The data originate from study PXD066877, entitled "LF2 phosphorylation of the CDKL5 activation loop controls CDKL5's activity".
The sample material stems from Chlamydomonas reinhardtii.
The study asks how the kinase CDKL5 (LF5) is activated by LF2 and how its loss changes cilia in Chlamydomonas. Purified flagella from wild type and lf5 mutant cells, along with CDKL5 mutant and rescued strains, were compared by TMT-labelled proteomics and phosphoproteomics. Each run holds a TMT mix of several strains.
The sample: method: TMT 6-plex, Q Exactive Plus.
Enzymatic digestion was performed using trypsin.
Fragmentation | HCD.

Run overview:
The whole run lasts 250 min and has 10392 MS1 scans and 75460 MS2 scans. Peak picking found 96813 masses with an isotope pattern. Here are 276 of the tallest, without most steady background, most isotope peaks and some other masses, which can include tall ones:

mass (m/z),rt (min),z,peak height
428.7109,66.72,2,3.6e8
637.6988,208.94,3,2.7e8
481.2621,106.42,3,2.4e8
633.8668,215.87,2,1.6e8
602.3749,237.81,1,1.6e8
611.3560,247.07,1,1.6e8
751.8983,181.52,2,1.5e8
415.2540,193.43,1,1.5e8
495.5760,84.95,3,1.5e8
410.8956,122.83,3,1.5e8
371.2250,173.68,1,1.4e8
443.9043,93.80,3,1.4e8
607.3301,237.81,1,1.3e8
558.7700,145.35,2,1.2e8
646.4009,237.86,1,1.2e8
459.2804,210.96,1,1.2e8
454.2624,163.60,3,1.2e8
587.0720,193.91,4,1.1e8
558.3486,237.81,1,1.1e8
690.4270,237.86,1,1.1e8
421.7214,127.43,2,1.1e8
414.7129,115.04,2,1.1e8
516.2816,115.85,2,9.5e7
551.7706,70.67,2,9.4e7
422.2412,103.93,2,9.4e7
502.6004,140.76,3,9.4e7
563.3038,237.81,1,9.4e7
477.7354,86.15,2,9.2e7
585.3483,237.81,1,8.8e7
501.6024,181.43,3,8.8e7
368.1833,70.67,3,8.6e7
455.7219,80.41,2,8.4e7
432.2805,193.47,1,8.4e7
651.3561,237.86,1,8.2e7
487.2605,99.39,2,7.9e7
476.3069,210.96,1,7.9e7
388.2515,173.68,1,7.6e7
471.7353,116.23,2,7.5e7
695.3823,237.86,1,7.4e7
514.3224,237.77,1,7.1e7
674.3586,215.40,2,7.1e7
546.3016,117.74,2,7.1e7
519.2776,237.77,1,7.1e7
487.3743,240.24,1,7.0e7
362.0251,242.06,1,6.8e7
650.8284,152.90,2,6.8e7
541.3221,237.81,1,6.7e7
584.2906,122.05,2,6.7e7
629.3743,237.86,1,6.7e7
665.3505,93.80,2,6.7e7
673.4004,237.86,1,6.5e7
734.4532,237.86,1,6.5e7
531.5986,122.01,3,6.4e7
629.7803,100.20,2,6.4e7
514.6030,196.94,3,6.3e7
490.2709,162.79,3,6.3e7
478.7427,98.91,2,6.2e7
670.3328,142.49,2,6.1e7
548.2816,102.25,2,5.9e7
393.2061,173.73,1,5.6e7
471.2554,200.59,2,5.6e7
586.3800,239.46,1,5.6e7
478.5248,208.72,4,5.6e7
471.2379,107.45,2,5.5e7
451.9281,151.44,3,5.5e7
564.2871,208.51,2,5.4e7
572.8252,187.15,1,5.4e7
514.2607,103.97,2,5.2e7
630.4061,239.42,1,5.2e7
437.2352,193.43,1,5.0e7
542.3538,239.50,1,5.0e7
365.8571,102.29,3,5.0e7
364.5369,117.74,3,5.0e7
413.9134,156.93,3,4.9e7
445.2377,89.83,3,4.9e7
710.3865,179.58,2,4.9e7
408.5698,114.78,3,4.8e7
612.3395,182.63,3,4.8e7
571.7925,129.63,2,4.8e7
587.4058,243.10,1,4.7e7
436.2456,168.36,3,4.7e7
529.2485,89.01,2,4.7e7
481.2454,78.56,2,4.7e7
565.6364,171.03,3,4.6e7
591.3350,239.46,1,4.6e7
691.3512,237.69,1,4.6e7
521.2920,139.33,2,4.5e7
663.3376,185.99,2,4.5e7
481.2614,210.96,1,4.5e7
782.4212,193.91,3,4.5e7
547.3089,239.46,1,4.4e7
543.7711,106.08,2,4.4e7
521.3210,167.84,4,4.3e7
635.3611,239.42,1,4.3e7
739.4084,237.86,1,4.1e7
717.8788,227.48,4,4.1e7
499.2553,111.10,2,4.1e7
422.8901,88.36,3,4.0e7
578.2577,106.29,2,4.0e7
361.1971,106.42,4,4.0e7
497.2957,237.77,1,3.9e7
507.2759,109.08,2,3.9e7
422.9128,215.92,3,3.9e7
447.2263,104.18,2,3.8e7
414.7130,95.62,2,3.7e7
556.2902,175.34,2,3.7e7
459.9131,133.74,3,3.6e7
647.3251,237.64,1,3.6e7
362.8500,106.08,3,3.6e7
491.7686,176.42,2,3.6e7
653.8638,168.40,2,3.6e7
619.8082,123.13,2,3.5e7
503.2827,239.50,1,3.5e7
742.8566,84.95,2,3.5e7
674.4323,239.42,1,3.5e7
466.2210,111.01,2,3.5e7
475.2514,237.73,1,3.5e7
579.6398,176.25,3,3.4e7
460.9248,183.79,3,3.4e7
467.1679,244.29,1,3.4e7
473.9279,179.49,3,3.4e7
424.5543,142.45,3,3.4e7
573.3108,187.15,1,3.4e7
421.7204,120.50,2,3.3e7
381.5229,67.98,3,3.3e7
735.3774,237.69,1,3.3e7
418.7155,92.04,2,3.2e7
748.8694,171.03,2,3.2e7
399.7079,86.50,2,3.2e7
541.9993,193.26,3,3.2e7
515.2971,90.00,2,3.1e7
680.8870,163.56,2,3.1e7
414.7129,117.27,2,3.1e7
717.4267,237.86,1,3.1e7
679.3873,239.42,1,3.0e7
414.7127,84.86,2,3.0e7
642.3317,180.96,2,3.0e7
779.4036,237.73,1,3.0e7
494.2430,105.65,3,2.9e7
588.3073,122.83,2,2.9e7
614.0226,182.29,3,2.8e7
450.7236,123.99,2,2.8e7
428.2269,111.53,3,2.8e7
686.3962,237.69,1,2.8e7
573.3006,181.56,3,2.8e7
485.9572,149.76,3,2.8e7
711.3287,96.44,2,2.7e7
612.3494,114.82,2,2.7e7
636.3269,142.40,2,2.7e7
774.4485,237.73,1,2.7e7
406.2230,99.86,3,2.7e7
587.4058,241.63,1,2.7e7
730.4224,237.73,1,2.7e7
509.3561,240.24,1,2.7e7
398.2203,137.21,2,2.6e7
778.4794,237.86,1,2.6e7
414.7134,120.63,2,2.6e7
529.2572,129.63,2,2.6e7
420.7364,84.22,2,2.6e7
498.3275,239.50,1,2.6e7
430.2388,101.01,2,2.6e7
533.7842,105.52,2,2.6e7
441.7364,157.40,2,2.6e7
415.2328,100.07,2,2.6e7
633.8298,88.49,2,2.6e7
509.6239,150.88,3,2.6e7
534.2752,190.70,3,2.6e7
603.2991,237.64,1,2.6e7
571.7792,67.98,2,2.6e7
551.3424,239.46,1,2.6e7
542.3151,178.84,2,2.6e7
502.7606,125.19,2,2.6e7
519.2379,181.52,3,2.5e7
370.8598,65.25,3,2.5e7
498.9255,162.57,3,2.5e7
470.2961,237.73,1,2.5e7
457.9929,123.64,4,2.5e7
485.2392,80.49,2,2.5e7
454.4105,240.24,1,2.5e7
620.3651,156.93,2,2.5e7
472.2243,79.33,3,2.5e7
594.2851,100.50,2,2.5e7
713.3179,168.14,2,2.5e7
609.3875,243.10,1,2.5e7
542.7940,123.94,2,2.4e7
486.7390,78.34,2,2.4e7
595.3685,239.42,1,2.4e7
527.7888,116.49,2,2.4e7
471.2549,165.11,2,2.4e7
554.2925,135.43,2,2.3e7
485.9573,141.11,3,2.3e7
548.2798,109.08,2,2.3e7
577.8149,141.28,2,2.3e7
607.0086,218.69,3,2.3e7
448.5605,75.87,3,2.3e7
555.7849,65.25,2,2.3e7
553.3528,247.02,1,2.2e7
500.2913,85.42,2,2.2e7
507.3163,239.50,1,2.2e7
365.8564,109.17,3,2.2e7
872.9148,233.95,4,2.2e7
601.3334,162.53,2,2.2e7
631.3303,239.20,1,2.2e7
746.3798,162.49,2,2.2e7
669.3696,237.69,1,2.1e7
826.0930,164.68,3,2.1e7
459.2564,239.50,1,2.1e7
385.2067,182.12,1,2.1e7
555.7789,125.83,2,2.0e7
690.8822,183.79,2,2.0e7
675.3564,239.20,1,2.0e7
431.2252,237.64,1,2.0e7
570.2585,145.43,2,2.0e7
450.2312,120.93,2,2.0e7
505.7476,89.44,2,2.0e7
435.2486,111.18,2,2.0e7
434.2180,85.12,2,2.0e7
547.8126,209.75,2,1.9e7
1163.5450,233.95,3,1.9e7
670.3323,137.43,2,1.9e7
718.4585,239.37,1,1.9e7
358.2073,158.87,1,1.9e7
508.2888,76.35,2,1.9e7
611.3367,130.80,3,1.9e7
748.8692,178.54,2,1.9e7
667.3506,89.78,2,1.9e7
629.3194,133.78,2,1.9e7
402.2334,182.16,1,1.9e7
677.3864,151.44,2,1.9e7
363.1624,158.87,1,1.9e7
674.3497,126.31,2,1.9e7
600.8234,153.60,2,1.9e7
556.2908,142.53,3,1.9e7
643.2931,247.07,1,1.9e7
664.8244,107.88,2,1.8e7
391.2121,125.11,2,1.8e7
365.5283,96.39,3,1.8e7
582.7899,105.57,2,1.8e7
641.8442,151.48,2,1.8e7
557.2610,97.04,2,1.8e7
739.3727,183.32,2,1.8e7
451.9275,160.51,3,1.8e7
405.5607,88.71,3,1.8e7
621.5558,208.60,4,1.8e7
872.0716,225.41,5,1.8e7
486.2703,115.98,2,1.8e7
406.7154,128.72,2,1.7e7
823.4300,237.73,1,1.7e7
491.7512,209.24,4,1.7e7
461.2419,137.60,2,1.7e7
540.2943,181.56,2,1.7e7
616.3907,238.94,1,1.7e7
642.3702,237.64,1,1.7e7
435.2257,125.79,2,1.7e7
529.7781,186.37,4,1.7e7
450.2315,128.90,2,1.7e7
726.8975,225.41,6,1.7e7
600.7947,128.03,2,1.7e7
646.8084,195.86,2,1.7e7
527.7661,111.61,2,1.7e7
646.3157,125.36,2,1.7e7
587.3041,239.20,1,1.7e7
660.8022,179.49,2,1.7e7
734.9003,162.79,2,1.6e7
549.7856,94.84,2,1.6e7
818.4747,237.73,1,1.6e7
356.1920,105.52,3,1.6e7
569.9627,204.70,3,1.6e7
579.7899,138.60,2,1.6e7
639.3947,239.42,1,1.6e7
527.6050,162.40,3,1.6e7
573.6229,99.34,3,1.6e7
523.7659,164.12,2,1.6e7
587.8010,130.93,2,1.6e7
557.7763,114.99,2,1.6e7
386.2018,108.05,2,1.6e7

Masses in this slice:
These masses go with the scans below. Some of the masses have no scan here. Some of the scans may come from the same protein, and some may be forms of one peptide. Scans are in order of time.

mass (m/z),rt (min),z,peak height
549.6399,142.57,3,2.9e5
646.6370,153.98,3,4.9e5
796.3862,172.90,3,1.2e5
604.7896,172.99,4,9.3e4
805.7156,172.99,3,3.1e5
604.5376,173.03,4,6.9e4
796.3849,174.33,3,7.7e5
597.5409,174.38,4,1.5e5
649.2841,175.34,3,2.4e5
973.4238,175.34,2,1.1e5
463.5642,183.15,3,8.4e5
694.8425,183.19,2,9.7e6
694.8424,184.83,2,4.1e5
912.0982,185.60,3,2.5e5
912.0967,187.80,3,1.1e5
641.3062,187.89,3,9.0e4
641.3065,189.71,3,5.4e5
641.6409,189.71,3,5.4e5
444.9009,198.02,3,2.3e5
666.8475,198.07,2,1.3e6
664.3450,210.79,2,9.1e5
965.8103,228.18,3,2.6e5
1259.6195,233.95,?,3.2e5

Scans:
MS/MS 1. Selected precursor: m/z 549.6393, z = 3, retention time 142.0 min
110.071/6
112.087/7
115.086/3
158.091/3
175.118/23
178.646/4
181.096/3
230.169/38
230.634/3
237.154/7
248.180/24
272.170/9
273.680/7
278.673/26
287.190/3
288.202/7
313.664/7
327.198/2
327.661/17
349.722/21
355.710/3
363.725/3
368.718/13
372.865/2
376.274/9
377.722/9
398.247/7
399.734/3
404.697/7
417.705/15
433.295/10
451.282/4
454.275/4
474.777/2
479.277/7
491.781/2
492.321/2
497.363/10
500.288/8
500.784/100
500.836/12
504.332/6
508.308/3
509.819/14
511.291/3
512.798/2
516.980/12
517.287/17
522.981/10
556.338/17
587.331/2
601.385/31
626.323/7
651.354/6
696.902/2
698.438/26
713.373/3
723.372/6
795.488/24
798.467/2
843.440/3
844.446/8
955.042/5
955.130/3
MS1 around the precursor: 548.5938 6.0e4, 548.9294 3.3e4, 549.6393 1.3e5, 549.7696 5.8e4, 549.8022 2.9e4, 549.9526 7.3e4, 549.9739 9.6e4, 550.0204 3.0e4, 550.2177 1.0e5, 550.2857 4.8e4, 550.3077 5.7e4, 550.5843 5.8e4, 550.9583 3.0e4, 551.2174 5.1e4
Explained peaks:
- 112.087: imm(R-NH3)
- 230.169: cleaved tag
- 237.154: b2++
- 278.673: b3-H3PO4++
- 327.198: b4-H3PO4++
- 327.661: b3++
- 349.722: y5++
- 376.274: y1
- 377.722: b5-H3PO4++
- 398.247: y6++
- 417.705: b5-H2O++
- 433.295: y2
- 474.777: b7-H3PO4++
- 504.332: y3
- 516.980: parent-H3PO4+++
- 556.338: b3-H3PO4
- 587.331: b10-H3PO4++
- 601.385: y4
- 626.323: a3
- 698.438: y5
- 795.488: y6
Top hit: [+229.1629]-SRT[+79.9663]PTPPPAGK[+229.1629] - 0.95; else [+229.1629]-S[+79.9663]RTPTPPPAGK[+229.1629] - 0.05
Source protein: Uncharacterized protein (CHLRE_11g475600v5, A0A2K3D8B9)

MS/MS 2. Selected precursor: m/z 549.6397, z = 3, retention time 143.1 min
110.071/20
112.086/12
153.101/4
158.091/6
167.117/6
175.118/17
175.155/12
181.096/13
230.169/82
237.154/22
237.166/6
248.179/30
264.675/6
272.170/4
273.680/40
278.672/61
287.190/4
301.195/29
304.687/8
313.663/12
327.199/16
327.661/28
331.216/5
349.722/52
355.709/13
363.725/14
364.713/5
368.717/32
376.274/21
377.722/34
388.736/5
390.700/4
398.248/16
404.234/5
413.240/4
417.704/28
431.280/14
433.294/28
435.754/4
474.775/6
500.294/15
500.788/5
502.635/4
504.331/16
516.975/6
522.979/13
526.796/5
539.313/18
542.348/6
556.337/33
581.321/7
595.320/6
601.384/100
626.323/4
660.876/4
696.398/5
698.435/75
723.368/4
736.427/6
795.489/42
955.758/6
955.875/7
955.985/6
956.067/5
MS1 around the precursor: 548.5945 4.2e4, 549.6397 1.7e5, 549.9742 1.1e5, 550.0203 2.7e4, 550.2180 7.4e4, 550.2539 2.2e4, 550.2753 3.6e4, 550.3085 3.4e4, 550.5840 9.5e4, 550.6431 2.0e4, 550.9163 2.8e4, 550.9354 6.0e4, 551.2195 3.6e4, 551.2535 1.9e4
Same precursor as scan 1. Recurring here: scan 1's y1, y2, y3, y4, y5, y5++, y6 and y6++.
Explained peaks:
- 112.086: imm(R-NH3)
- 230.169: cleaved tag
- 237.154: b2++
- 278.672: b3-H3PO4++
- 301.195: y4++
- 327.199: b4-H3PO4++
- 327.661: b3++
- 349.722: y5++
- 376.274: y1
- 377.722: b5-H3PO4++
- 398.248: y6++
- 417.704: b5-H2O++
- 433.294: y2
- 474.775: b7-H3PO4++
- 504.331: y3
- 516.975: parent-H3PO4+++
- 556.337: b3-H3PO4
- 601.384: y4
- 626.323: a3
- 698.435: y5
- 795.489: y6
Top hit: [+229.1629]-SRT[+79.9663]PTPPPAGK[+229.1629] - 0.95
Source protein: Uncharacterized protein (CHLRE_11g475600v5, A0A2K3D8B9)

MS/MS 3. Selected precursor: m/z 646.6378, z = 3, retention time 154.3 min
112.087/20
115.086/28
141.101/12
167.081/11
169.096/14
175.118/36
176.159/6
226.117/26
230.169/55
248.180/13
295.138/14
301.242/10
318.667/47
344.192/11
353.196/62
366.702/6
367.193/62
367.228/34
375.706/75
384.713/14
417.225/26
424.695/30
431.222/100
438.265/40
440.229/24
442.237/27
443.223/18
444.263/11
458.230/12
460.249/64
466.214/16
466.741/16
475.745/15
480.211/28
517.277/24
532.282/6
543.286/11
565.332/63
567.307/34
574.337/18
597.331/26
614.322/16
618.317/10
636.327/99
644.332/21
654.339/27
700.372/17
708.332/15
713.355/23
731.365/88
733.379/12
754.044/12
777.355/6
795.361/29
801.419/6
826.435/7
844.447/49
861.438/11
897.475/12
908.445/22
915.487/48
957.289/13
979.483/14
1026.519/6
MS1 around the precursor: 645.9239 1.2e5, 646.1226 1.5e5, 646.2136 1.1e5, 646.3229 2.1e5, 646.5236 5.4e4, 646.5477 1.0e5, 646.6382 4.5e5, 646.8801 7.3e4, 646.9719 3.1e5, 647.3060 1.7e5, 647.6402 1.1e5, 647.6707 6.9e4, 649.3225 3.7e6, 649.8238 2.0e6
Explained peaks:
- 112.087: imm(R-NH3)
- 175.118: y1
- 226.117: int. PQ
- 230.169: cleaved tag
- 295.138: y5-H2O++
- 318.667: b4-H3PO4++
- 367.193: b5-H3PO4++
- 367.228: b1
- 431.222: b6-H3PO4++
- 438.265: b2
- 442.237: y4-H2O
- 443.223: y4-NH3
- 460.249: y4
- 466.741: b7-H3PO4++
- 480.211: b6++
- 543.286: y5-CH4SO
- 567.307: b3
- 636.327: b4-H3PO4
- 644.332: y6-CH4SO
- 708.332: y6
- 731.365: y7-CH4SO
- 733.379: b5-H3PO4
- 777.355: y7-H2O
- 795.361: y7
- 844.447: y8-CH4SO
- 861.438: b6-H3PO4
- 908.445: y8
- 915.487: y9-CH4SO
- 979.483: y9
Top hit: [+229.1629]-HAES[+79.9663]PQALSTM[+15.9949]PSTR - 0.99
Source protein: Uncharacterized protein (CHLRE_11g475600v5, A0A2K3D8B9)

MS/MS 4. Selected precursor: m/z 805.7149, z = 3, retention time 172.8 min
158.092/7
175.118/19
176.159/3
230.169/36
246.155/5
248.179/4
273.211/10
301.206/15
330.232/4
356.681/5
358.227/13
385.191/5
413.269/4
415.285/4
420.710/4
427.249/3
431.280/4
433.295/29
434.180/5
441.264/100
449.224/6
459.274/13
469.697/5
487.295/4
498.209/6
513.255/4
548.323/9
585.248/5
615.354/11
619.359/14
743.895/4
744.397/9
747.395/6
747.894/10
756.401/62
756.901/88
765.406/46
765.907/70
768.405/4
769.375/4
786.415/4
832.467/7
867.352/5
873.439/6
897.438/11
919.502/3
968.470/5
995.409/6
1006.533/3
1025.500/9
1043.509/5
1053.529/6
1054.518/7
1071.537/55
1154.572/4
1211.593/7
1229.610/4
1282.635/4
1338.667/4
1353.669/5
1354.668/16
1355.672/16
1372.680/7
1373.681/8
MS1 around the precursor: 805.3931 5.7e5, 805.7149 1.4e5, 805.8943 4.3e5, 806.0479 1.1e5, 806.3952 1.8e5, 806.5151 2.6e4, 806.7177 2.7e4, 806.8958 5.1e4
Explained peaks:
- 230.169: cleaved tag
- 330.232: a2
- 358.227: b2
- 415.285: y2-H2O
- 427.249: b3-H3PO4
- 433.295: y2
- 548.323: y3
- 619.359: y4
- 769.375: b9-H3PO4
- 832.467: y7
- 867.352: b9
- 897.438: b11-H3PO4
- 919.502: y8
- 968.470: b12-H3PO4
- 995.409: b11
- 1006.533: y9
- 1025.500: b13-H3PO4
Top hit: [+229.1629]-GAS[+79.9663]GGGGGGAGAGAGGTSSGGVADGK[+229.1629] - 0.90
Source protein: Uncharacterized protein (CHLRE_11g475600v5, A0A2K3D8B9)

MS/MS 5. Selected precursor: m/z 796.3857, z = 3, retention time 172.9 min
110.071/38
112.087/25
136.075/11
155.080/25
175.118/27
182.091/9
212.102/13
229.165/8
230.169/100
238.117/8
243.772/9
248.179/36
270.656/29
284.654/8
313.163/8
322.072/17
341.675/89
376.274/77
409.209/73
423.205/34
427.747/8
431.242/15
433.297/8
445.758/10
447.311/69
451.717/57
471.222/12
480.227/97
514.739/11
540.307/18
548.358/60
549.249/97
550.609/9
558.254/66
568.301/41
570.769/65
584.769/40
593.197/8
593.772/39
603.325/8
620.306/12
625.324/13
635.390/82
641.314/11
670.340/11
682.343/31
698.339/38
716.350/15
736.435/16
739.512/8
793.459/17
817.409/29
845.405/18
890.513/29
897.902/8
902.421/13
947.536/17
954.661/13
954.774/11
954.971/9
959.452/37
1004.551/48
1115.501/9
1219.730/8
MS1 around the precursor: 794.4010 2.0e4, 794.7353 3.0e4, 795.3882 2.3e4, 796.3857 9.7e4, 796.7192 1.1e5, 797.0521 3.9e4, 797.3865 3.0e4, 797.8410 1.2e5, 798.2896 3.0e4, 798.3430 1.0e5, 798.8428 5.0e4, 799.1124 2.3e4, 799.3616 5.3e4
Explained peaks:
- 110.071: imm(H)
- 136.075: imm(Y)
- 155.080: int. GP
- 212.102: int. GGP
- 230.169: cleaved tag
- 284.654: b4++
- 313.163: b5++
- 341.675: b6++
- 376.274: y1
- 423.205: b7++
- 431.242: b3
- 445.758: y7++
- 447.311: y2
- 451.717: b8++
- 471.222: b9-H2O++
- 480.227: b9++
- 514.739: b10-H2O++
- 540.307: a4
- 548.358: y3
- 558.254: b11-H3PO4++
- 568.301: b4
- 593.772: b12-H3PO4++
- 625.324: b5
- 635.390: y4
- 682.343: b6
- 736.435: y5
- 793.459: y6
- 817.409: a7
- 845.405: b7
- 890.513: y7
- 902.421: b8
- 947.536: y8
- 959.452: b9
- 1004.551: y9
- 1115.501: b11-H3PO4
Top hit: [+229.1629]-GGSHGGYGGSS[+79.9663]AVGGPGTSTAK[+229.1629] - 0.50; else [+229.1629]-GGSHGGYGGS[+79.9663]SAVGGPGTSTAK[+229.1629] - 0.45
Source protein: Uncharacterized protein (CHLRE_11g475600v5, A0A2K3D8B9)

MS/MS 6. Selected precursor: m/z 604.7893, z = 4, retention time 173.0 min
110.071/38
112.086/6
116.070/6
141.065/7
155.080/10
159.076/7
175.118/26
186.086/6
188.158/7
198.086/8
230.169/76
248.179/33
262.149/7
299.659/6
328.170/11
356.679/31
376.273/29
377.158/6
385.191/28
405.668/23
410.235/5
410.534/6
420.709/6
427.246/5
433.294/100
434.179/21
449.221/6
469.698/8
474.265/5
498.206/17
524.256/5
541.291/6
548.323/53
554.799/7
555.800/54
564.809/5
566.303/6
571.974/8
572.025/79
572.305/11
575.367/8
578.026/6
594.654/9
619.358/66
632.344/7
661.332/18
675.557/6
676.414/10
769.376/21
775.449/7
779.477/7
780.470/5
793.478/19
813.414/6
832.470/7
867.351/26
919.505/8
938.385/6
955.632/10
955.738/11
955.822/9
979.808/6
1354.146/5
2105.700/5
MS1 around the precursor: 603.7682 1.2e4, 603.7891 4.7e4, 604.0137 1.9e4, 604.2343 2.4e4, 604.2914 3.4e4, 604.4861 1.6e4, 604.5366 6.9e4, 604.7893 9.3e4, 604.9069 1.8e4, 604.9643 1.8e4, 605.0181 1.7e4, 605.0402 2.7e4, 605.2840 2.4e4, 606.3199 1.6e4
Explained peaks:
- 186.086: int. GGA
- 230.169: cleaved tag
- 376.273: y1
- 427.246: b3-H3PO4
- 433.294: y2
- 541.291: b5-H3PO4
- 548.323: y3
- 619.358: y4
- 769.376: b9-H3PO4
- 775.449: y6
- 832.470: y7
- 867.351: b9
- 919.505: y8
- 938.385: b10
Top hit: [+229.1629]-GAS[+79.9663]GGGGGGAGAGAGGTSSGGVADGK[+229.1629] selected as M+1 - 0.90
Source protein: Uncharacterized protein (CHLRE_11g475600v5, A0A2K3D8B9)

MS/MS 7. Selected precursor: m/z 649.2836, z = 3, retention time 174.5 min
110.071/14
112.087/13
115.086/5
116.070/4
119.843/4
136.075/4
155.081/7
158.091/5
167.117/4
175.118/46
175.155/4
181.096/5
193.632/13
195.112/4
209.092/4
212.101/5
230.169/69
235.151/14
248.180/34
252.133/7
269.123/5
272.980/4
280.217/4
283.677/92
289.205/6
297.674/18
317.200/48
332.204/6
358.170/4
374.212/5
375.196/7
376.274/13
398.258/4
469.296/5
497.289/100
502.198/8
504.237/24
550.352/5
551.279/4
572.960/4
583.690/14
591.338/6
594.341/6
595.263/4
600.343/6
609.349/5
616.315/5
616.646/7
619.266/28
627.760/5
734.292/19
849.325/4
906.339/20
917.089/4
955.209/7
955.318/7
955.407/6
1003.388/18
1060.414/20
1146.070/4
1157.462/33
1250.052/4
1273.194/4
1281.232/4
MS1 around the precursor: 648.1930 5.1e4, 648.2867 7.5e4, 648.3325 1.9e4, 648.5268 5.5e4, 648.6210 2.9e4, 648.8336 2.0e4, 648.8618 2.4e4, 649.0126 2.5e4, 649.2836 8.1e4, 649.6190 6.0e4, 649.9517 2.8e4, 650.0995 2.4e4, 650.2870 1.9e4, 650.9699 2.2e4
Explained peaks:
- 112.087: imm(R-NH3)
- 155.081: int. PG
- 158.091: y1-NH3
- 167.117: int. PP-CO
- 175.118: y1
- 195.112: int. PP
- 212.101: int. GPG
- 230.169: cleaved tag
- 252.133: int. PPG
- 289.205: a1
- 317.200: b1
- 358.170: y3-NH3
- 375.196: y3
- 497.289: b3-H3PO4
- 502.198: y9++
- 504.237: y4
- 594.341: b4-H3PO4
- 595.263: b3
- 619.266: y5
- 627.760: y12++
- 734.292: y6
- 849.325: y7
- 906.339: y8
- 1003.388: y9
- 1060.414: y10
- 1157.462: y11
Top hit: [+229.1629]-SPT[+79.9663]PPPGPGDDDEAER - 0.99
Source protein: Uncharacterized protein (CHLRE_11g475600v5, A0A2K3D8B9)

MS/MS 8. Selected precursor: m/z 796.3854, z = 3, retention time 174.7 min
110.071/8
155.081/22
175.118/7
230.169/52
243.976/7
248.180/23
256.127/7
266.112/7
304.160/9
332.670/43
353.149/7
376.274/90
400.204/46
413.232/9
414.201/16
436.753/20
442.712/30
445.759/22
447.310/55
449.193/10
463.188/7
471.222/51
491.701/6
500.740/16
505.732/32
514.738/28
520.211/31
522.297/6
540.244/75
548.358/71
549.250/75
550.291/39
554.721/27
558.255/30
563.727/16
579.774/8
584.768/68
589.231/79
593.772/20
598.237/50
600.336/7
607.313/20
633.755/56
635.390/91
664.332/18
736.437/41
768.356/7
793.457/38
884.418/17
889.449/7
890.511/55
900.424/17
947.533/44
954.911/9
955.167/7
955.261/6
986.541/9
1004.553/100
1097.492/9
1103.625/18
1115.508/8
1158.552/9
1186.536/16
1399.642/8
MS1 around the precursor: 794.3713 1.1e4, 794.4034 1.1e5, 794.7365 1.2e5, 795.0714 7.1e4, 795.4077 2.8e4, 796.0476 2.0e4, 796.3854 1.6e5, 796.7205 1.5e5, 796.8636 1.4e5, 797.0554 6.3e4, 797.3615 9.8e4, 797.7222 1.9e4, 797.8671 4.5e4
Explained peaks:
- 110.071: imm(H)
- 155.081: int. GP
- 230.169: cleaved tag
- 256.127: int. PGT
- 304.160: b5-H3PO4++
- 332.670: b6-H3PO4++
- 353.149: b5++
- 376.274: y1
- 413.232: b3-H3PO4
- 414.201: b7-H3PO4++
- 436.753: y7-H2O++
- 442.712: b8-H3PO4++
- 445.759: y7++
- 447.310: y2
- 463.188: b7++
- 471.222: b9-H3PO4++
- 491.701: b8++
- 514.738: b10-H3PO4++
- 520.211: b9++
- 548.358: y3
- 550.291: b4-H3PO4
- 554.721: b10-H2O++
- 558.255: b11-H3PO4++
- 563.727: b10++
- 593.772: b12-H3PO4++
- 598.237: b11-H2O++
- 607.313: b5-H3PO4
- 633.755: b12-H2O++
- 635.390: y4
- 664.332: b6-H3PO4
- 736.437: y5
- 793.457: y6
- 884.418: b8-H3PO4
- 890.511: y7
- 947.533: y8
- 986.541: y9-H2O
- 1004.553: y9
- 1103.625: y10
- 1115.508: b11-H3PO4
- 1186.536: b12-H3PO4
- 1399.642: b15-H3PO4
Top hit: [+229.1629]-GGS[+79.9663]HGGYGGSSAVGGPGTSTAK[+229.1629] - 0.99
Source protein: Uncharacterized protein (CHLRE_11g475600v5, A0A2K3D8B9)

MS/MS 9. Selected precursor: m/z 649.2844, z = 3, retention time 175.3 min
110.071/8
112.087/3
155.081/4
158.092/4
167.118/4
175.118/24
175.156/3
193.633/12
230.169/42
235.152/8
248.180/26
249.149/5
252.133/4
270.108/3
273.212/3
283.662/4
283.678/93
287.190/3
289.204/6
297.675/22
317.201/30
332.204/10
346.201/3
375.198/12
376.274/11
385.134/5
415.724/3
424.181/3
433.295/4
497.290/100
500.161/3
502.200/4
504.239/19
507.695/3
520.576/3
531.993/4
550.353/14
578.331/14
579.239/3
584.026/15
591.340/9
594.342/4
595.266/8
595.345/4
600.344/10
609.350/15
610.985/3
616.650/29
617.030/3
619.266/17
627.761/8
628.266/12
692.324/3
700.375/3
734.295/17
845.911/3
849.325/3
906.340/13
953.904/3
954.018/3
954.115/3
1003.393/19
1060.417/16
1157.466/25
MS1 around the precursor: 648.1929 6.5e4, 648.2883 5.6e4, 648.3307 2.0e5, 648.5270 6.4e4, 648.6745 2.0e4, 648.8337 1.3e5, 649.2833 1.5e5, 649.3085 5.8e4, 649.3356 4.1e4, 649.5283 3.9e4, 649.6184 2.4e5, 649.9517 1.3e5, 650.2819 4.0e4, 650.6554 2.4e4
Same precursor as scan 7. Shared peaks include that scan's y6, y7, y8, y9, y9++, y10, y11 and y12++.
Explained peaks:
- 112.087: imm(R-NH3)
- 155.081: int. PG
- 158.092: y1-NH3
- 175.118: y1
- 230.169: cleaved tag
- 252.133: int. PPG
- 270.108: int. PGD
- 289.204: a1
- 317.201: b1
- 375.198: y3
- 385.134: int. PGDD
- 424.181: int. PGPGD
- 497.290: b3-H3PO4
- 500.161: int. PGDDD
- 502.200: y9++
- 504.239: y4
- 579.239: y11++
- 594.342: b4-H3PO4
- 595.266: b3
- 619.266: y5
- 627.761: y12++
- 628.266: y12++ isotope
- 692.324: b4
- 734.295: y6
- 849.325: y7
- 906.340: y8
- 1003.393: y9
- 1060.417: y10
- 1157.466: y11
Top hit: [+229.1629]-SPT[+79.9663]PPPGPGDDDEAER - 0.95
Source protein: Uncharacterized protein (CHLRE_11g475600v5, A0A2K3D8B9)

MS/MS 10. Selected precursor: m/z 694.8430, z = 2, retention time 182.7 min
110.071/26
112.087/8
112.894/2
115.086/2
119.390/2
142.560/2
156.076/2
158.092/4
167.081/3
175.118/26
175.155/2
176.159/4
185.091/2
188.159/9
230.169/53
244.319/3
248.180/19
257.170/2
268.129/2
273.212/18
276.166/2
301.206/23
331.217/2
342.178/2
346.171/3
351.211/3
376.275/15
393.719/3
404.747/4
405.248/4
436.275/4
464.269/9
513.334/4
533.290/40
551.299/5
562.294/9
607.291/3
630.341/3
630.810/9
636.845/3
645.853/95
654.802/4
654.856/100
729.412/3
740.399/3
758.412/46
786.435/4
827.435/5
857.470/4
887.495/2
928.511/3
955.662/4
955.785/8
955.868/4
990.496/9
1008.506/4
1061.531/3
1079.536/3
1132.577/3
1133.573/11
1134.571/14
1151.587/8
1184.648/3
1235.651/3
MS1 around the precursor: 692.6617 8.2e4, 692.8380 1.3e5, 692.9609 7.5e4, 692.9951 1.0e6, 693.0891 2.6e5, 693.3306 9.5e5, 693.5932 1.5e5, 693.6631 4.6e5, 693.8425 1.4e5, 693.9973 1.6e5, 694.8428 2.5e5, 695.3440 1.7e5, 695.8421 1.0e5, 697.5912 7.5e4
Explained peaks:
- 112.087: imm(R-NH3)
- 158.092: y1-NH3
- 175.118: y1
- 230.169: cleaved tag
- 273.212: a1
- 276.166: y2
- 301.206: b1
- 346.171: y3-NH3
- 436.275: a2
- 464.269: b2
- 533.290: b3-H3PO4
- 562.294: y6
- 630.341: b4-H3PO4
- 645.853: parent-H3PO4++
- 729.412: b5-H3PO4
- 740.399: y8-H2O
- 758.412: y8
- 786.435: b6-H3PO4
- 827.435: y9-H3PO4
- 857.470: b7-H3PO4
- 928.511: b8-H3PO4
- 990.496: y10-H3PO4
Top hit: [+229.1629]-AYS[+79.9663]PVGAASTR - 0.99
Source protein: Uncharacterized protein (CHLRE_11g475600v5, A0A2K3D8B9)

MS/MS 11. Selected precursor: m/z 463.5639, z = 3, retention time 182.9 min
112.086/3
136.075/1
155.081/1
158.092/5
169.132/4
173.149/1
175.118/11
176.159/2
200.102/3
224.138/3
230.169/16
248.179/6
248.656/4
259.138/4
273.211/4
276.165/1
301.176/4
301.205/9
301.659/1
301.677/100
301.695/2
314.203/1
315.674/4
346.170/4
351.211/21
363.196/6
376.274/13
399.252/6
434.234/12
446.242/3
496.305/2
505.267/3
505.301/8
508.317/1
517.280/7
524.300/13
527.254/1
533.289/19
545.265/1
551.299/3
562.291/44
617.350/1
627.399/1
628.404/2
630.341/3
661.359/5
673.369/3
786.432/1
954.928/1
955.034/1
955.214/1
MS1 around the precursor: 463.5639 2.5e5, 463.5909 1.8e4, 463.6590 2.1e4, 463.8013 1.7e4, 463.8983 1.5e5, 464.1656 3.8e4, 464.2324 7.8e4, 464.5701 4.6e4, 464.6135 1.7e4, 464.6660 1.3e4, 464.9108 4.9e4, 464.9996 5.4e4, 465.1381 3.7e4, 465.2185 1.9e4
Same neutral mass as scan 10, at another charge and at about the same time. Shared peaks include that scan's b1, y1, y2 and y6.
Explained peaks:
- 112.086: imm(R-NH3)
- 136.075: imm(Y)
- 158.092: y1-NH3
- 175.118: y1
- 200.102: int. GAA
- 230.169: cleaved tag
- 259.138: y2-NH3
- 273.211: a1
- 276.165: y2
- 301.205: b1
- 346.170: y3-NH3
- 363.196: y3
- 434.234: y4
- 505.267: y5
- 533.289: b3-H3PO4
- 545.265: y6-NH3
- 562.291: y6
- 630.341: b4-H3PO4
- 661.359: y7
- 786.432: b6-H3PO4
Top hit: [+229.1629]-AYS[+79.9663]PVGAASTR - 0.99
Source protein: Uncharacterized protein (CHLRE_11g475600v5, A0A2K3D8B9)

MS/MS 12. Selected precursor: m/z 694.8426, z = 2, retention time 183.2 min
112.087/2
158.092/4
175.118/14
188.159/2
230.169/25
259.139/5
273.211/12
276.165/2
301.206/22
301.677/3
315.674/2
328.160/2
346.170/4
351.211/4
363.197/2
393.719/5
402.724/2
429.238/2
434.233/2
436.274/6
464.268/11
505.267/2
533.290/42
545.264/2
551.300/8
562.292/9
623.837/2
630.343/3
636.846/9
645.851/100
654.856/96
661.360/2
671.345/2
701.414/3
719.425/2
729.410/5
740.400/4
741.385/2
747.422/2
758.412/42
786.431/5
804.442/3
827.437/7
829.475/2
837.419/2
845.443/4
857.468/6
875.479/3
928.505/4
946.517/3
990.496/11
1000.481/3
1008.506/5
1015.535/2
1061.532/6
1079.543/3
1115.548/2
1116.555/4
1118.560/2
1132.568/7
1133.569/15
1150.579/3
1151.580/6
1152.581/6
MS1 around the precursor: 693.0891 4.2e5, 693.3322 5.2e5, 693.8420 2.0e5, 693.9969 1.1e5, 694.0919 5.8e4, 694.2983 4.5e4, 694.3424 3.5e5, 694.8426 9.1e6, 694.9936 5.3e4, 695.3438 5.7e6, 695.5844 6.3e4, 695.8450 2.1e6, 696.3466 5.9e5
Same neutral mass as scan 11, at another charge and at about the same time. Recurring here: that scan's b1, y1, y2, y3, y4, y5, y6 and y7.
Explained peaks:
- 112.087: imm(R-NH3)
- 158.092: y1-NH3
- 175.118: y1
- 230.169: cleaved tag
- 259.139: y2-NH3
- 273.211: a1
- 276.165: y2
- 301.206: b1
- 346.170: y3-NH3
- 363.197: y3
- 434.233: y4
- 436.274: a2
- 464.268: b2
- 505.267: y5
- 533.290: b3-H3PO4
- 545.264: y6-NH3
- 562.292: y6
- 630.343: b4-H3PO4
- 645.851: parent-H3PO4++
- 661.360: y7
- 729.410: b5-H3PO4
- 740.400: y8-H2O
- 741.385: y8-NH3
- 758.412: y8
- 786.431: b6-H3PO4
- 827.437: y9-H3PO4
- 857.468: b7-H3PO4
- 928.505: b8-H3PO4
- 990.496: y10-H3PO4
- 1015.535: b9-H3PO4
Top hit: [+229.1629]-AYS[+79.9663]PVGAASTR - 0.99
Source protein: Uncharacterized protein (CHLRE_11g475600v5, A0A2K3D8B9)

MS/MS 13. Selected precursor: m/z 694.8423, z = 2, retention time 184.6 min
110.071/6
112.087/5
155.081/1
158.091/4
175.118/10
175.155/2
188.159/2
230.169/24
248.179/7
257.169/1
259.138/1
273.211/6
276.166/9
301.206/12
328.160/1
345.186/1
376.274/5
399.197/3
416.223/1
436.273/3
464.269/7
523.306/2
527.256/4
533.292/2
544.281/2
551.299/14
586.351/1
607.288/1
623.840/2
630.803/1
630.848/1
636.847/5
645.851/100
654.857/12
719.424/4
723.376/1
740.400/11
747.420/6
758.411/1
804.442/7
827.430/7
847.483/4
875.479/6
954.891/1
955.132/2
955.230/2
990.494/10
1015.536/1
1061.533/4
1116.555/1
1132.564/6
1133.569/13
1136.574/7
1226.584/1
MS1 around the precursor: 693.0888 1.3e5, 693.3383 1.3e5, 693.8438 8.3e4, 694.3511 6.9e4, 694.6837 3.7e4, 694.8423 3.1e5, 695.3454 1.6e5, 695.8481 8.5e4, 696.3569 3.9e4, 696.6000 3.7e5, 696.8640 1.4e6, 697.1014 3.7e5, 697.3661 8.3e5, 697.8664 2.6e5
Same neutral mass as scan 11, at another charge, but 2 min later. A modification may sit on another residue here, which would move the fragments between the two sites. The peaks in common include scan 11's b1, y1 and y2.
Explained peaks:
- 112.087: imm(R-NH3)
- 158.091: y1-NH3
- 175.118: y1
- 230.169: cleaved tag
- 259.138: y2-NH3
- 273.211: a1
- 276.166: y2
- 301.206: b1
- 345.186: y3-H3PO4
- 416.223: y4-H3PO4
- 436.273: a2
- 464.269: b2
- 523.306: a3
- 533.292: b3-H2O
- 544.281: y6-H3PO4
- 551.299: b3
- 645.851: parent-H3PO4++
- 719.424: a5
- 740.400: y8-H3PO4
- 747.420: b5
- 804.442: b6
- 827.430: y9-H3PO4
- 847.483: a7
- 875.479: b7
- 990.494: y10-H3PO4
- 1015.536: b9-H3PO4
Top hit: [+229.1629]-AYSPVGAAS[+79.9663]TR - 0.99
Source protein: Uncharacterized protein (CHLRE_11g475600v5, A0A2K3D8B9)

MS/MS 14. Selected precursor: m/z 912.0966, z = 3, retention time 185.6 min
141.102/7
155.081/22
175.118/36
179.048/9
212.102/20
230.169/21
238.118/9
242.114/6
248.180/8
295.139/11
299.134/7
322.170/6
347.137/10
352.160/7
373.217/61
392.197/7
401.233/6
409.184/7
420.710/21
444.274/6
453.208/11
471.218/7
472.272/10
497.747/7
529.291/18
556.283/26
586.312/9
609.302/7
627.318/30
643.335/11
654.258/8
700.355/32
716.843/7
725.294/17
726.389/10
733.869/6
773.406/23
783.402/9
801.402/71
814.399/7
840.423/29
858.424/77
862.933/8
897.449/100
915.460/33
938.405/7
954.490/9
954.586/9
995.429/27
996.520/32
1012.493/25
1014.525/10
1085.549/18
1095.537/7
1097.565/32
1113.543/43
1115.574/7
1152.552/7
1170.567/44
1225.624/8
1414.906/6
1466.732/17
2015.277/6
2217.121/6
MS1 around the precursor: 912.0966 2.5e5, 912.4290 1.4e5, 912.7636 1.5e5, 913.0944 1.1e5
Explained peaks:
- 155.081: int. GP
- 175.118: y1
- 212.102: int. GPG
- 230.169: cleaved tag
- 242.114: int. PGS
- 299.134: int. GPGS
- 373.217: y3
- 401.233: b2
- 444.274: a3
- 471.218: int. PGSGAT
- 472.272: b3
- 529.291: b4
- 556.283: y6-H3PO4
- 586.312: b5
- 627.318: y7-H3PO4
- 643.335: b6
- 654.258: y6
- 700.355: b7
- 725.294: y7
- 726.389: y8-H3PO4
- 733.869: y18-H3PO4++
- 773.406: a8
- 801.402: b8
- 858.424: b9
- 897.449: y11-H3PO4
- 938.405: y10
- 995.429: y11
- 996.520: y12-H3PO4
- 1012.493: b11
- 1085.549: a12
- 1095.537: b12-H2O
- 1097.565: y13-H3PO4
- 1113.543: b12
- 1152.552: b13-H2O
- 1170.567: b13
- 1225.624: y15-H3PO4
- 1466.732: y18-H3PO4
Top hit: [+229.1629]-GNAGGGGTGPGTGPGSGATVGGGVAGGS[+79.9663]PTR - 0.99
Source protein: Uncharacterized protein (CHLRE_11g475600v5, A0A2K3D8B9)

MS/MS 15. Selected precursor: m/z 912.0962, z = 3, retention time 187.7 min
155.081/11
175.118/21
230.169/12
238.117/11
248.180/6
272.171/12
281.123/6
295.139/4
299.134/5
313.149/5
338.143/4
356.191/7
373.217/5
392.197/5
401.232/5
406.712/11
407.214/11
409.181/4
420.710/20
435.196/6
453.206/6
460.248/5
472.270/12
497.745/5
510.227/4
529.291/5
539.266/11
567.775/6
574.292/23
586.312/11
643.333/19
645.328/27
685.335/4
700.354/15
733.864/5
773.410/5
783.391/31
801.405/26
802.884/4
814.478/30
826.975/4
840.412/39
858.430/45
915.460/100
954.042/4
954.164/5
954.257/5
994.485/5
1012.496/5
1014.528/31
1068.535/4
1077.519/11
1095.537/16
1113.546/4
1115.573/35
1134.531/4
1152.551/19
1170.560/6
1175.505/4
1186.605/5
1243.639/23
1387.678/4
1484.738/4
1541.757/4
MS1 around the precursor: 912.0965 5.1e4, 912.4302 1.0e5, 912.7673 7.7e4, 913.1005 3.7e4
Same precursor as scan 14, but 2 min later. A modification may sit on another residue here, which would move the fragments between the two sites. The peaks in common include scan 14's b2, b3, b4, b5, b6, b7, y1 and y3.
Explained peaks:
- 155.081: int. GP
- 175.118: y1
- 230.169: cleaved tag
- 299.134: int. GPGS
- 313.149: int. GPGT
- 356.191: y3-NH3
- 373.217: y3
- 401.232: b2
- 460.248: y4
- 472.270: b3
- 529.291: b4
- 574.292: y6
- 586.312: b5
- 643.333: b6
- 645.328: y7
- 685.335: y17-H2O++
- 700.354: b7
- 733.864: y18-H2O++
- 783.391: b8-H3PO4
- 840.412: b9-H3PO4
- 858.430: y10
- 915.460: y11
- 994.485: b11-H3PO4
- 1014.528: y12
- 1095.537: b12-H3PO4
- 1115.573: y13
- 1152.551: b13-H3PO4
- 1175.505: b12-H2O
- 1186.605: y14
- 1243.639: y15
- 1387.678: y17
- 1484.738: y18
- 1541.757: y19
Top hit: [+229.1629]-GNAGGGGT[+79.9663]GPGTGPGSGATVGGGVAGGSPTR - 0.95
Source protein: Uncharacterized protein (CHLRE_11g475600v5, A0A2K3D8B9)

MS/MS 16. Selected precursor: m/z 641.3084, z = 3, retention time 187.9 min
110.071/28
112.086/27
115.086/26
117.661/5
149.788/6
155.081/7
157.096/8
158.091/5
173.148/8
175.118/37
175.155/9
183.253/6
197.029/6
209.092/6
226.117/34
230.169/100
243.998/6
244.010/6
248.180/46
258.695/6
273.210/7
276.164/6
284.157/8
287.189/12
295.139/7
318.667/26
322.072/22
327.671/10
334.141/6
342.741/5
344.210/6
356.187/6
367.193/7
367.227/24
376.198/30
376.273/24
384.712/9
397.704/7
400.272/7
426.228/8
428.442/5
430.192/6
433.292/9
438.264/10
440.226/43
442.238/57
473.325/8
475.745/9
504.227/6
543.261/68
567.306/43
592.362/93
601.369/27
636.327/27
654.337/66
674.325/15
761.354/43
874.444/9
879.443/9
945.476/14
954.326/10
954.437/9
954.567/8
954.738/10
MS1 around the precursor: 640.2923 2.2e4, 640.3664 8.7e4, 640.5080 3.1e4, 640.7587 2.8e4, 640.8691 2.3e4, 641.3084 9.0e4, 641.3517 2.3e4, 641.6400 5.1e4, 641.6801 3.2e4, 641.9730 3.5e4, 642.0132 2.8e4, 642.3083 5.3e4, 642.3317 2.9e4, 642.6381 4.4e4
Compared with scan 3, this peptide measures about 15.99 Da lighter. The peaks in common include that scan's b1, b2, b3 and y1.
Explained peaks:
- 110.071: imm(H)
- 112.086: imm(R-NH3)
- 158.091: y1-NH3
- 175.118: y1
- 226.117: int. PQ
- 230.169: cleaved tag
- 276.164: y2
- 284.157: b3++
- 318.667: b4-H2O++
- 327.671: b4++
- 367.193: b5-H2O++
- 367.227: b1
- 376.198: b5++
- 438.264: b2
- 440.226: b6++
- 442.238: y4-H3PO4
- 475.745: b7++
- 567.306: b3
- 636.327: b4-H2O
- 654.337: b4
- 674.325: y6-H3PO4
- 761.354: y7-H3PO4
- 874.444: y8-H3PO4
- 879.443: b6
- 945.476: y9-H3PO4
Top hit: [+229.1629]-HAESPQALSTMPS[+79.9663]TR - 0.85; else [+229.1629]-HAESPQALSTMPST[+79.9663]R - 0.10
Source protein: Uncharacterized protein (CHLRE_11g475600v5, A0A2K3D8B9)

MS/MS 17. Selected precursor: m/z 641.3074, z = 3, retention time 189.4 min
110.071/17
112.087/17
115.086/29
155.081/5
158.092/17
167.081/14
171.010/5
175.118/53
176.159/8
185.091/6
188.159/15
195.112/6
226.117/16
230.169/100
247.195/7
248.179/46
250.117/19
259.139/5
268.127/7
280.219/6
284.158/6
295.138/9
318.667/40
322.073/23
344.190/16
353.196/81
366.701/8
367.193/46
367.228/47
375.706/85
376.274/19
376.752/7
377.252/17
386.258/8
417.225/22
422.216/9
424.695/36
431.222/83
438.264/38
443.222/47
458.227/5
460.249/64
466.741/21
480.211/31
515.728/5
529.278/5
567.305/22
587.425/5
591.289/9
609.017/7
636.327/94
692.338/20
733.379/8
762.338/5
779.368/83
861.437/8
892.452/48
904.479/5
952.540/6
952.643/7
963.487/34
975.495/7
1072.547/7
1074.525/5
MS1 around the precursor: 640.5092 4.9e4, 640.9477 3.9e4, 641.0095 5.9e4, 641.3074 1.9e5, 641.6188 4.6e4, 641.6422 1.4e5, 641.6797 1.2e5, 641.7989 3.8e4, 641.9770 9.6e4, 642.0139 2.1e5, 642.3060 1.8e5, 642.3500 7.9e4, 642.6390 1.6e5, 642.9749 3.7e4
Same precursor as scan 16. A modification may sit on another residue here, which would move the fragments between the two sites. Shared peaks include that scan's b1, b2, b3, b3++ and y1.
Explained peaks:
- 110.071: imm(H)
- 112.087: imm(R-NH3)
- 158.092: y1-NH3
- 167.081: int. PS-H2O
- 175.118: y1
- 185.091: int. PS
- 226.117: int. PQ
- 230.169: cleaved tag
- 259.139: y2-NH3
- 284.158: b3++
- 318.667: b4-H3PO4++
- 367.193: b5-H3PO4++
- 367.228: b1
- 431.222: b6-H3PO4++
- 438.264: b2
- 443.222: y4-NH3
- 460.249: y4
- 466.741: b7-H3PO4++
- 480.211: b6++
- 515.728: b7++
- 567.305: b3
- 591.289: y5
- 636.327: b4-H3PO4
- 692.338: y6
- 733.379: b5-H3PO4
- 762.338: y7-NH3
- 779.368: y7
- 861.437: b6-H3PO4
- 892.452: y8
- 963.487: y9
- 1074.525: y10-NH3
Top hit: [+229.1629]-HAES[+79.9663]PQALSTMPSTR - 0.99
Source protein: Uncharacterized protein (CHLRE_11g475600v5, A0A2K3D8B9)

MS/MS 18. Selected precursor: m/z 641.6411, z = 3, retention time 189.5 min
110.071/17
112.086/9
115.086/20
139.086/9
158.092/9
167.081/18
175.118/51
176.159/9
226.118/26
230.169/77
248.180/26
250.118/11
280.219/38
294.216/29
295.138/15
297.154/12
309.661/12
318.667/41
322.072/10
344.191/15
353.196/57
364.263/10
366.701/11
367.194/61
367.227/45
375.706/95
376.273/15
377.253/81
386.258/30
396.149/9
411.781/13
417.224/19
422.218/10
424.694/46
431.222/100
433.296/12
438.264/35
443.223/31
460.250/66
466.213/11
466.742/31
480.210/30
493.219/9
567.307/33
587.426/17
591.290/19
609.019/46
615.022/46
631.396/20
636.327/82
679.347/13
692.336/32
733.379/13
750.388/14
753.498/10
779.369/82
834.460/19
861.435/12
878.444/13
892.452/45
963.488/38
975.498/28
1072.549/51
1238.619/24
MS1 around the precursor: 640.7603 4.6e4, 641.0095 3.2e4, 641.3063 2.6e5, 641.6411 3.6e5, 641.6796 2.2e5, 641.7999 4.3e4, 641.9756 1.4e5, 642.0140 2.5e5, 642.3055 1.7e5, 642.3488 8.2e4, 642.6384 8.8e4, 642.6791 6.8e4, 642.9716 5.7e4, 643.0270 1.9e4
Explained peaks:
- 110.071: imm(H)
- 112.086: imm(R-NH3)
- 158.092: y1-NH3
- 175.118: y1
- 226.118: int. PQ
- 230.169: cleaved tag
- 297.154: int. PQA
- 318.667: b4-H3PO4++
- 367.194: b5-H3PO4++
- 367.227: b1
- 431.222: b6-H3PO4++
- 438.264: b2
- 443.223: y4-NH3
- 460.250: y4
- 466.742: b7-H3PO4++
- 480.210: b6++
- 567.307: b3
- 591.290: y5
- 636.327: b4-H3PO4
- 692.336: y6
- 733.379: b5-H3PO4
- 779.369: y7
- 861.435: b6-H3PO4
- 892.452: y8
- 963.488: y9
Top hit: [+229.1629]-HAES[+79.9663]PQALSTMPSTR selected as M+1 - 0.99
Source protein: Uncharacterized protein (CHLRE_11g475600v5, A0A2K3D8B9)

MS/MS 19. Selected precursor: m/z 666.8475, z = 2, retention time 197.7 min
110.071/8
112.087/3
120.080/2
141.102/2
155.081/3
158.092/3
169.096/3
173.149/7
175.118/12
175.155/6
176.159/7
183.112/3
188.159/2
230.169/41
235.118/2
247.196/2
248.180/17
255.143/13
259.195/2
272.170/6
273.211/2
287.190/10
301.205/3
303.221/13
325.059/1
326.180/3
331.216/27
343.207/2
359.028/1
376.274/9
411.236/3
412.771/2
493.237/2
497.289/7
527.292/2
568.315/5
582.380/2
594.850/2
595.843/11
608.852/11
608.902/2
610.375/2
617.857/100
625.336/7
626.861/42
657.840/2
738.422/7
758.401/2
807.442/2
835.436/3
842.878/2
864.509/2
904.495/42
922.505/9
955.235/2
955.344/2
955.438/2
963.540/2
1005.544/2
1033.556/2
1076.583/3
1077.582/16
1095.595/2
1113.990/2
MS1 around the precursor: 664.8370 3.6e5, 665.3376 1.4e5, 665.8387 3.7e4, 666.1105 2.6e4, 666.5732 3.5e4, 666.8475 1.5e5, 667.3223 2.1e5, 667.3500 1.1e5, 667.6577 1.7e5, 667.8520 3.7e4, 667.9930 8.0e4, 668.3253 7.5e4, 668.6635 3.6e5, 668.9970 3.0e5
Explained peaks:
- 112.087: imm(R-NH3)
- 141.102: int. AP-CO
- 155.081: int. GP
- 158.092: y1-NH3
- 169.096: int. AP
- 175.118: y1
- 230.169: cleaved tag
- 255.143: y2-NH3
- 272.170: y2
- 303.221: a1
- 326.180: y3-NH3
- 331.216: b1
- 343.207: y3
- 497.289: b3-H3PO4
- 568.315: y6
- 610.375: b4-H3PO4
- 617.857: parent-H3PO4++
- 625.336: y7
- 657.840: parent-H2O++
- 738.422: y8
- 807.442: y9-H3PO4
- 904.495: y10-H3PO4
- 963.540: b9-H3PO4
Top hit: [+229.1629]-TPS[+79.9663]LGPGAAPR - 0.98
Source protein: Uncharacterized protein (CHLRE_11g475600v5, A0A2K3D8B9)

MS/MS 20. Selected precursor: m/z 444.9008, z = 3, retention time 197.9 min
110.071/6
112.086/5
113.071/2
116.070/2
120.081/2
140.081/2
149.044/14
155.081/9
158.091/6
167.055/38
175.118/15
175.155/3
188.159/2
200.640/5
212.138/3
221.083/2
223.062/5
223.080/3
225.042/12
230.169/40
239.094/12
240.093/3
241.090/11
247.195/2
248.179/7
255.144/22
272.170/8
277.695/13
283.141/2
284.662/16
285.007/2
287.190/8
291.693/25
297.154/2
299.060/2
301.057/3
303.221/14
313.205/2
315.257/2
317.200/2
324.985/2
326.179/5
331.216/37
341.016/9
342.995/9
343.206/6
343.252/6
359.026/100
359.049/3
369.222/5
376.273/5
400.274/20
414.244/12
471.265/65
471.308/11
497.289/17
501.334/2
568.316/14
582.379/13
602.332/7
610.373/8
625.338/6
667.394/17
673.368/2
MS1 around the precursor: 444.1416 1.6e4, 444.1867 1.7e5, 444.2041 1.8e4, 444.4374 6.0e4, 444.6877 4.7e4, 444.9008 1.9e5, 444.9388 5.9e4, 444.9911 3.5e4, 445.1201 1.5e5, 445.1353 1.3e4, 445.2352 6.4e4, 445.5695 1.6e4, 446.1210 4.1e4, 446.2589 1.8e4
Same neutral mass as scan 19, at another charge and at about the same time. Shared peaks include scan 19's b1, y1, y2, y3, y6 and y7.
Explained peaks:
- 112.086: imm(R-NH3)
- 155.081: int. GP
- 158.091: y1-NH3
- 175.118: y1
- 230.169: cleaved tag
- 255.144: y2-NH3
- 272.170: y2
- 283.141: int. GPGA
- 284.662: y6++
- 297.154: int. PGAA
- 303.221: a1
- 326.179: y3-NH3
- 331.216: b1
- 343.206: y3
- 400.274: a2
- 414.244: y4
- 471.265: y5
- 497.289: b3-H3PO4
- 568.316: y6
- 610.373: b4-H3PO4
- 625.338: y7
- 667.394: b5-H3PO4
Top hit: [+229.1629]-TPS[+79.9663]LGPGAAPR - 0.98
Source protein: Uncharacterized protein (CHLRE_11g475600v5, A0A2K3D8B9)

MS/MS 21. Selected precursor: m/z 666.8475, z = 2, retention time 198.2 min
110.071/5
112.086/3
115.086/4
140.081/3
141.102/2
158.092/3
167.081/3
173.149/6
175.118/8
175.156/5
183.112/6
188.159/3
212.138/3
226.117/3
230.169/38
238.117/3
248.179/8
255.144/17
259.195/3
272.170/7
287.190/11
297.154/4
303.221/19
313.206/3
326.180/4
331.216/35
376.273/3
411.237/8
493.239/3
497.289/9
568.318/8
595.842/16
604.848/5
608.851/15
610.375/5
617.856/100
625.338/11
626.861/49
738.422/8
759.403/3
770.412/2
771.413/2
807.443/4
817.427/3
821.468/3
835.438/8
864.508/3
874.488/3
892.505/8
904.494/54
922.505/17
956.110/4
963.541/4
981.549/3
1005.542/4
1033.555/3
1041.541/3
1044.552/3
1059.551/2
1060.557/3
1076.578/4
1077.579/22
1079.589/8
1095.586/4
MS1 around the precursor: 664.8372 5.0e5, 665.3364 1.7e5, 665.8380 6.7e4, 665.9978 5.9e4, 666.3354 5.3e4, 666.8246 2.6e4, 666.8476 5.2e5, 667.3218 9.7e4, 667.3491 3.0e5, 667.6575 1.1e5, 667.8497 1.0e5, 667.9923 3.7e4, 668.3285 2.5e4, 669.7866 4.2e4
Same precursor as scan 19. The peaks in common include scan 19's b1, y1, y2, y6, y7 and y8.
Explained peaks:
- 112.086: imm(R-NH3)
- 158.092: y1-NH3
- 175.118: y1
- 226.117: int. PGA
- 230.169: cleaved tag
- 255.144: y2-NH3
- 272.170: y2
- 297.154: int. PGAA
- 303.221: a1
- 326.180: y3-NH3
- 331.216: b1
- 497.289: b3-H3PO4
- 568.318: y6
- 610.375: b4-H3PO4
- 617.856: parent-H3PO4++
- 625.338: y7
- 738.422: y8
- 807.443: y9-H3PO4
- 821.468: b7-H3PO4
- 892.505: b8-H3PO4
- 904.494: y10-H3PO4
- 963.541: b9-H3PO4
Top hit: [+229.1629]-TPS[+79.9663]LGPGAAPR - 0.95
Source protein: Uncharacterized protein (CHLRE_11g475600v5, A0A2K3D8B9)

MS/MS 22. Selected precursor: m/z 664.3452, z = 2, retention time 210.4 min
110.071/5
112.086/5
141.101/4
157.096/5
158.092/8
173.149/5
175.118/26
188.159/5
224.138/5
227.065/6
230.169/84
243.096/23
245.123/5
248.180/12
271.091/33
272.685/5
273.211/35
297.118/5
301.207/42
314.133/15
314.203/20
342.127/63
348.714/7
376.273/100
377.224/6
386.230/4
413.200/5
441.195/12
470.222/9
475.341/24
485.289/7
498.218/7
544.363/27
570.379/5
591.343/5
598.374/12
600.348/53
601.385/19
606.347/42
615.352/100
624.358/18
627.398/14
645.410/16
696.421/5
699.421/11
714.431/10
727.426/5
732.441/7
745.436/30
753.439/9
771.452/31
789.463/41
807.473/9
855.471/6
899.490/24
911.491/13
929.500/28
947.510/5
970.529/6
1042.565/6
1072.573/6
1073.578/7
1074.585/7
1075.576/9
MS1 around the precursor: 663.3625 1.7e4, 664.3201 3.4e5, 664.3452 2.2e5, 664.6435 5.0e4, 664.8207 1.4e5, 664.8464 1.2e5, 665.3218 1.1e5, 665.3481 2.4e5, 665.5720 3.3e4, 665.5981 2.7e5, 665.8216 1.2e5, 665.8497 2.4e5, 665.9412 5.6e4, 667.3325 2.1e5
Explained peaks:
- 112.086: imm(R-NH3)
- 158.092: y1-NH3
- 175.118: y1
- 230.169: cleaved tag
- 245.123: y2-NH3
- 273.211: a1
- 301.207: b1
- 413.200: y7-H2O++
- 485.289: b3
- 570.379: a4
- 598.374: b4
- 615.352: parent-H3PO4++
- 699.421: b5
- 855.471: b7-H3PO4
- 929.500: y9-H3PO4
Top hit: [+229.1629]-APSITS[+79.9663]SLSR - 0.55; else [+229.1629]-APSITSS[+79.9663]LSR - 0.40
Source protein: Uncharacterized protein (CHLRE_11g475600v5, A0A2K3D8B9)

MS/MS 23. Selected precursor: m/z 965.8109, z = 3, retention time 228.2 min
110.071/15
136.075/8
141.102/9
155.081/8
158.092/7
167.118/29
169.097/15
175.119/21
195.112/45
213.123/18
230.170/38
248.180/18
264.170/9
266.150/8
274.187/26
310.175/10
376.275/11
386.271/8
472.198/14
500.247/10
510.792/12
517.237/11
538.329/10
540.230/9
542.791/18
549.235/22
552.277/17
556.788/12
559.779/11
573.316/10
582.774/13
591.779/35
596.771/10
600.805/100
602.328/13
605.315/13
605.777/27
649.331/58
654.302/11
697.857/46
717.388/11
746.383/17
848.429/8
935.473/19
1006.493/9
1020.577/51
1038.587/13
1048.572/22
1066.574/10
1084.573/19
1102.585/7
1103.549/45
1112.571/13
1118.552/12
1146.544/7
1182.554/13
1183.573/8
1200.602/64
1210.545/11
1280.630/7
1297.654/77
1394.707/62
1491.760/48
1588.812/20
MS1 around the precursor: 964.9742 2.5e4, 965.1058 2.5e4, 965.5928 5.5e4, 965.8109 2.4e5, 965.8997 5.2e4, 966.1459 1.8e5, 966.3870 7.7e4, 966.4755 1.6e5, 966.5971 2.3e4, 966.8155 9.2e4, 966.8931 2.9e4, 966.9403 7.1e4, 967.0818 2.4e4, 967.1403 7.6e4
Explained peaks:
- 141.102: int. PA-CO
- 155.081: int. GP
- 158.092: y1-NH3
- 167.118: int. PP-CO
- 169.097: int. PA
- 175.119: y1
- 195.112: int. PP
- 230.170: cleaved tag
- 266.150: int. PPA
- 274.187: y2
- 386.271: b1
- 472.198: b6++
- 500.247: b8-H3PO4++
- 540.230: b8-H2O++
- 549.235: b8++
- 552.277: y11++
- 556.788: b9-H3PO4++
- 596.771: b9-H2O++
- 600.805: y12++
- 602.328: b3-H3PO4
- 605.315: b10-H3PO4++
- 605.777: b9++
- 649.331: y13++
- 654.302: b10++
- 697.857: y14++
- 717.388: y7
- 746.383: y15++
- 848.429: y8
- 1006.493: y10
- 1103.549: y11
- 1112.571: b9-H3PO4
- 1146.544: b9-CH4SO
- 1182.554: a9
- 1183.573: y12-NH3
- 1200.602: y12
- 1210.545: b9
- 1280.630: y13-NH3
- 1297.654: y13
- 1394.707: y14
- 1491.760: y15
- 1588.812: y16
Top hit: [+229.1629]-RM[+15.9949]S[+79.9663]GEGPGLPPPPPPPASMGVASEVR - 0.99
Source protein: Uncharacterized protein (CHLRE_11g475600v5, A0A2K3D8B9)

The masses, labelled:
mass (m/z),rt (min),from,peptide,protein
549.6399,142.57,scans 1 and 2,[+229.1629]-SRT[+79.9663]PTPPPAGK[+229.1629],Uncharacterized protein (A0A2K3D8B9)
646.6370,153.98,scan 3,[+229.1629]-HAES[+79.9663]PQALSTM[+15.9949]PSTR,Uncharacterized protein (A0A2K3D8B9)
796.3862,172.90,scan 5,[+229.1629]-GGSHGGYGGSS[+79.9663]AVGGPGTSTAK[+229.1629] (site uncertain),Uncharacterized protein (A0A2K3D8B9)
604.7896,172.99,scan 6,[+229.1629]-GAS[+79.9663]GGGGGGAGAGAGGTSSGGVADGK[+229.1629] selected as M+1,Uncharacterized protein (A0A2K3D8B9)
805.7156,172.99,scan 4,[+229.1629]-GAS[+79.9663]GGGGGGAGAGAGGTSSGGVADGK[+229.1629],Uncharacterized protein (A0A2K3D8B9)
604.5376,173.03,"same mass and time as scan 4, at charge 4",[+229.1629]-GAS[+79.9663]GGGGGGAGAGAGGTSSGGVADGK[+229.1629],Uncharacterized protein (A0A2K3D8B9)
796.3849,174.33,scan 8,[+229.1629]-GGS[+79.9663]HGGYGGSSAVGGPGTSTAK[+229.1629],Uncharacterized protein (A0A2K3D8B9)
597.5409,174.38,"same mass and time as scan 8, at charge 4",[+229.1629]-GGS[+79.9663]HGGYGGSSAVGGPGTSTAK[+229.1629],Uncharacterized protein (A0A2K3D8B9)
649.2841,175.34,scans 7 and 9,[+229.1629]-SPT[+79.9663]PPPGPGDDDEAER,Uncharacterized protein (A0A2K3D8B9)
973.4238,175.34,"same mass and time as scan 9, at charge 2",[+229.1629]-SPT[+79.9663]PPPGPGDDDEAER,Uncharacterized protein (A0A2K3D8B9)
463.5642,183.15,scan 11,[+229.1629]-AYS[+79.9663]PVGAASTR,Uncharacterized protein (A0A2K3D8B9)
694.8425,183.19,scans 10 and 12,[+229.1629]-AYS[+79.9663]PVGAASTR,Uncharacterized protein (A0A2K3D8B9)
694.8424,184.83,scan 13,[+229.1629]-AYSPVGAAS[+79.9663]TR,Uncharacterized protein (A0A2K3D8B9)
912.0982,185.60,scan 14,[+229.1629]-GNAGGGGTGPGTGPGSGATVGGGVAGGS[+79.9663]PTR,Uncharacterized protein (A0A2K3D8B9)
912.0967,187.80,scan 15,[+229.1629]-GNAGGGGT[+79.9663]GPGTGPGSGATVGGGVAGGSPTR,Uncharacterized protein (A0A2K3D8B9)
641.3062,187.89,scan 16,[+229.1629]-HAESPQALSTMPS[+79.9663]TR (site uncertain),Uncharacterized protein (A0A2K3D8B9)
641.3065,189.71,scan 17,[+229.1629]-HAES[+79.9663]PQALSTMPSTR,Uncharacterized protein (A0A2K3D8B9)
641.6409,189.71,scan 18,[+229.1629]-HAES[+79.9663]PQALSTMPSTR selected as M+1,Uncharacterized protein (A0A2K3D8B9)
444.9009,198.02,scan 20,[+229.1629]-TPS[+79.9663]LGPGAAPR,Uncharacterized protein (A0A2K3D8B9)
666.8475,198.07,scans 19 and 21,[+229.1629]-TPS[+79.9663]LGPGAAPR,Uncharacterized protein (A0A2K3D8B9)
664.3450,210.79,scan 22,[+229.1629]-APSITS[+79.9663]SLSR (site uncertain),Uncharacterized protein (A0A2K3D8B9)
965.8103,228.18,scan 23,[+229.1629]-RM[+15.9949]S[+79.9663]GEGPGLPPPPPPPASMGVASEVR,Uncharacterized protein (A0A2K3D8B9)
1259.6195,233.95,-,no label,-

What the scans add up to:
- Scans 1, 2, 3, 4, 5, 6, 7, 8, 9, 10, 11, 12, 13, 14, 15, 16, 17, 18, 19, 20, 21, 22 and 23: 10 peptides of Uncharacterized protein (CHLRE_11g475600v5, A0A2K3D8B9). These scans cover residues 504-530, 662-672, 787-797, 817-831, 1203-1224, 1424-1490 and 1584-1609 of its 3707 residues.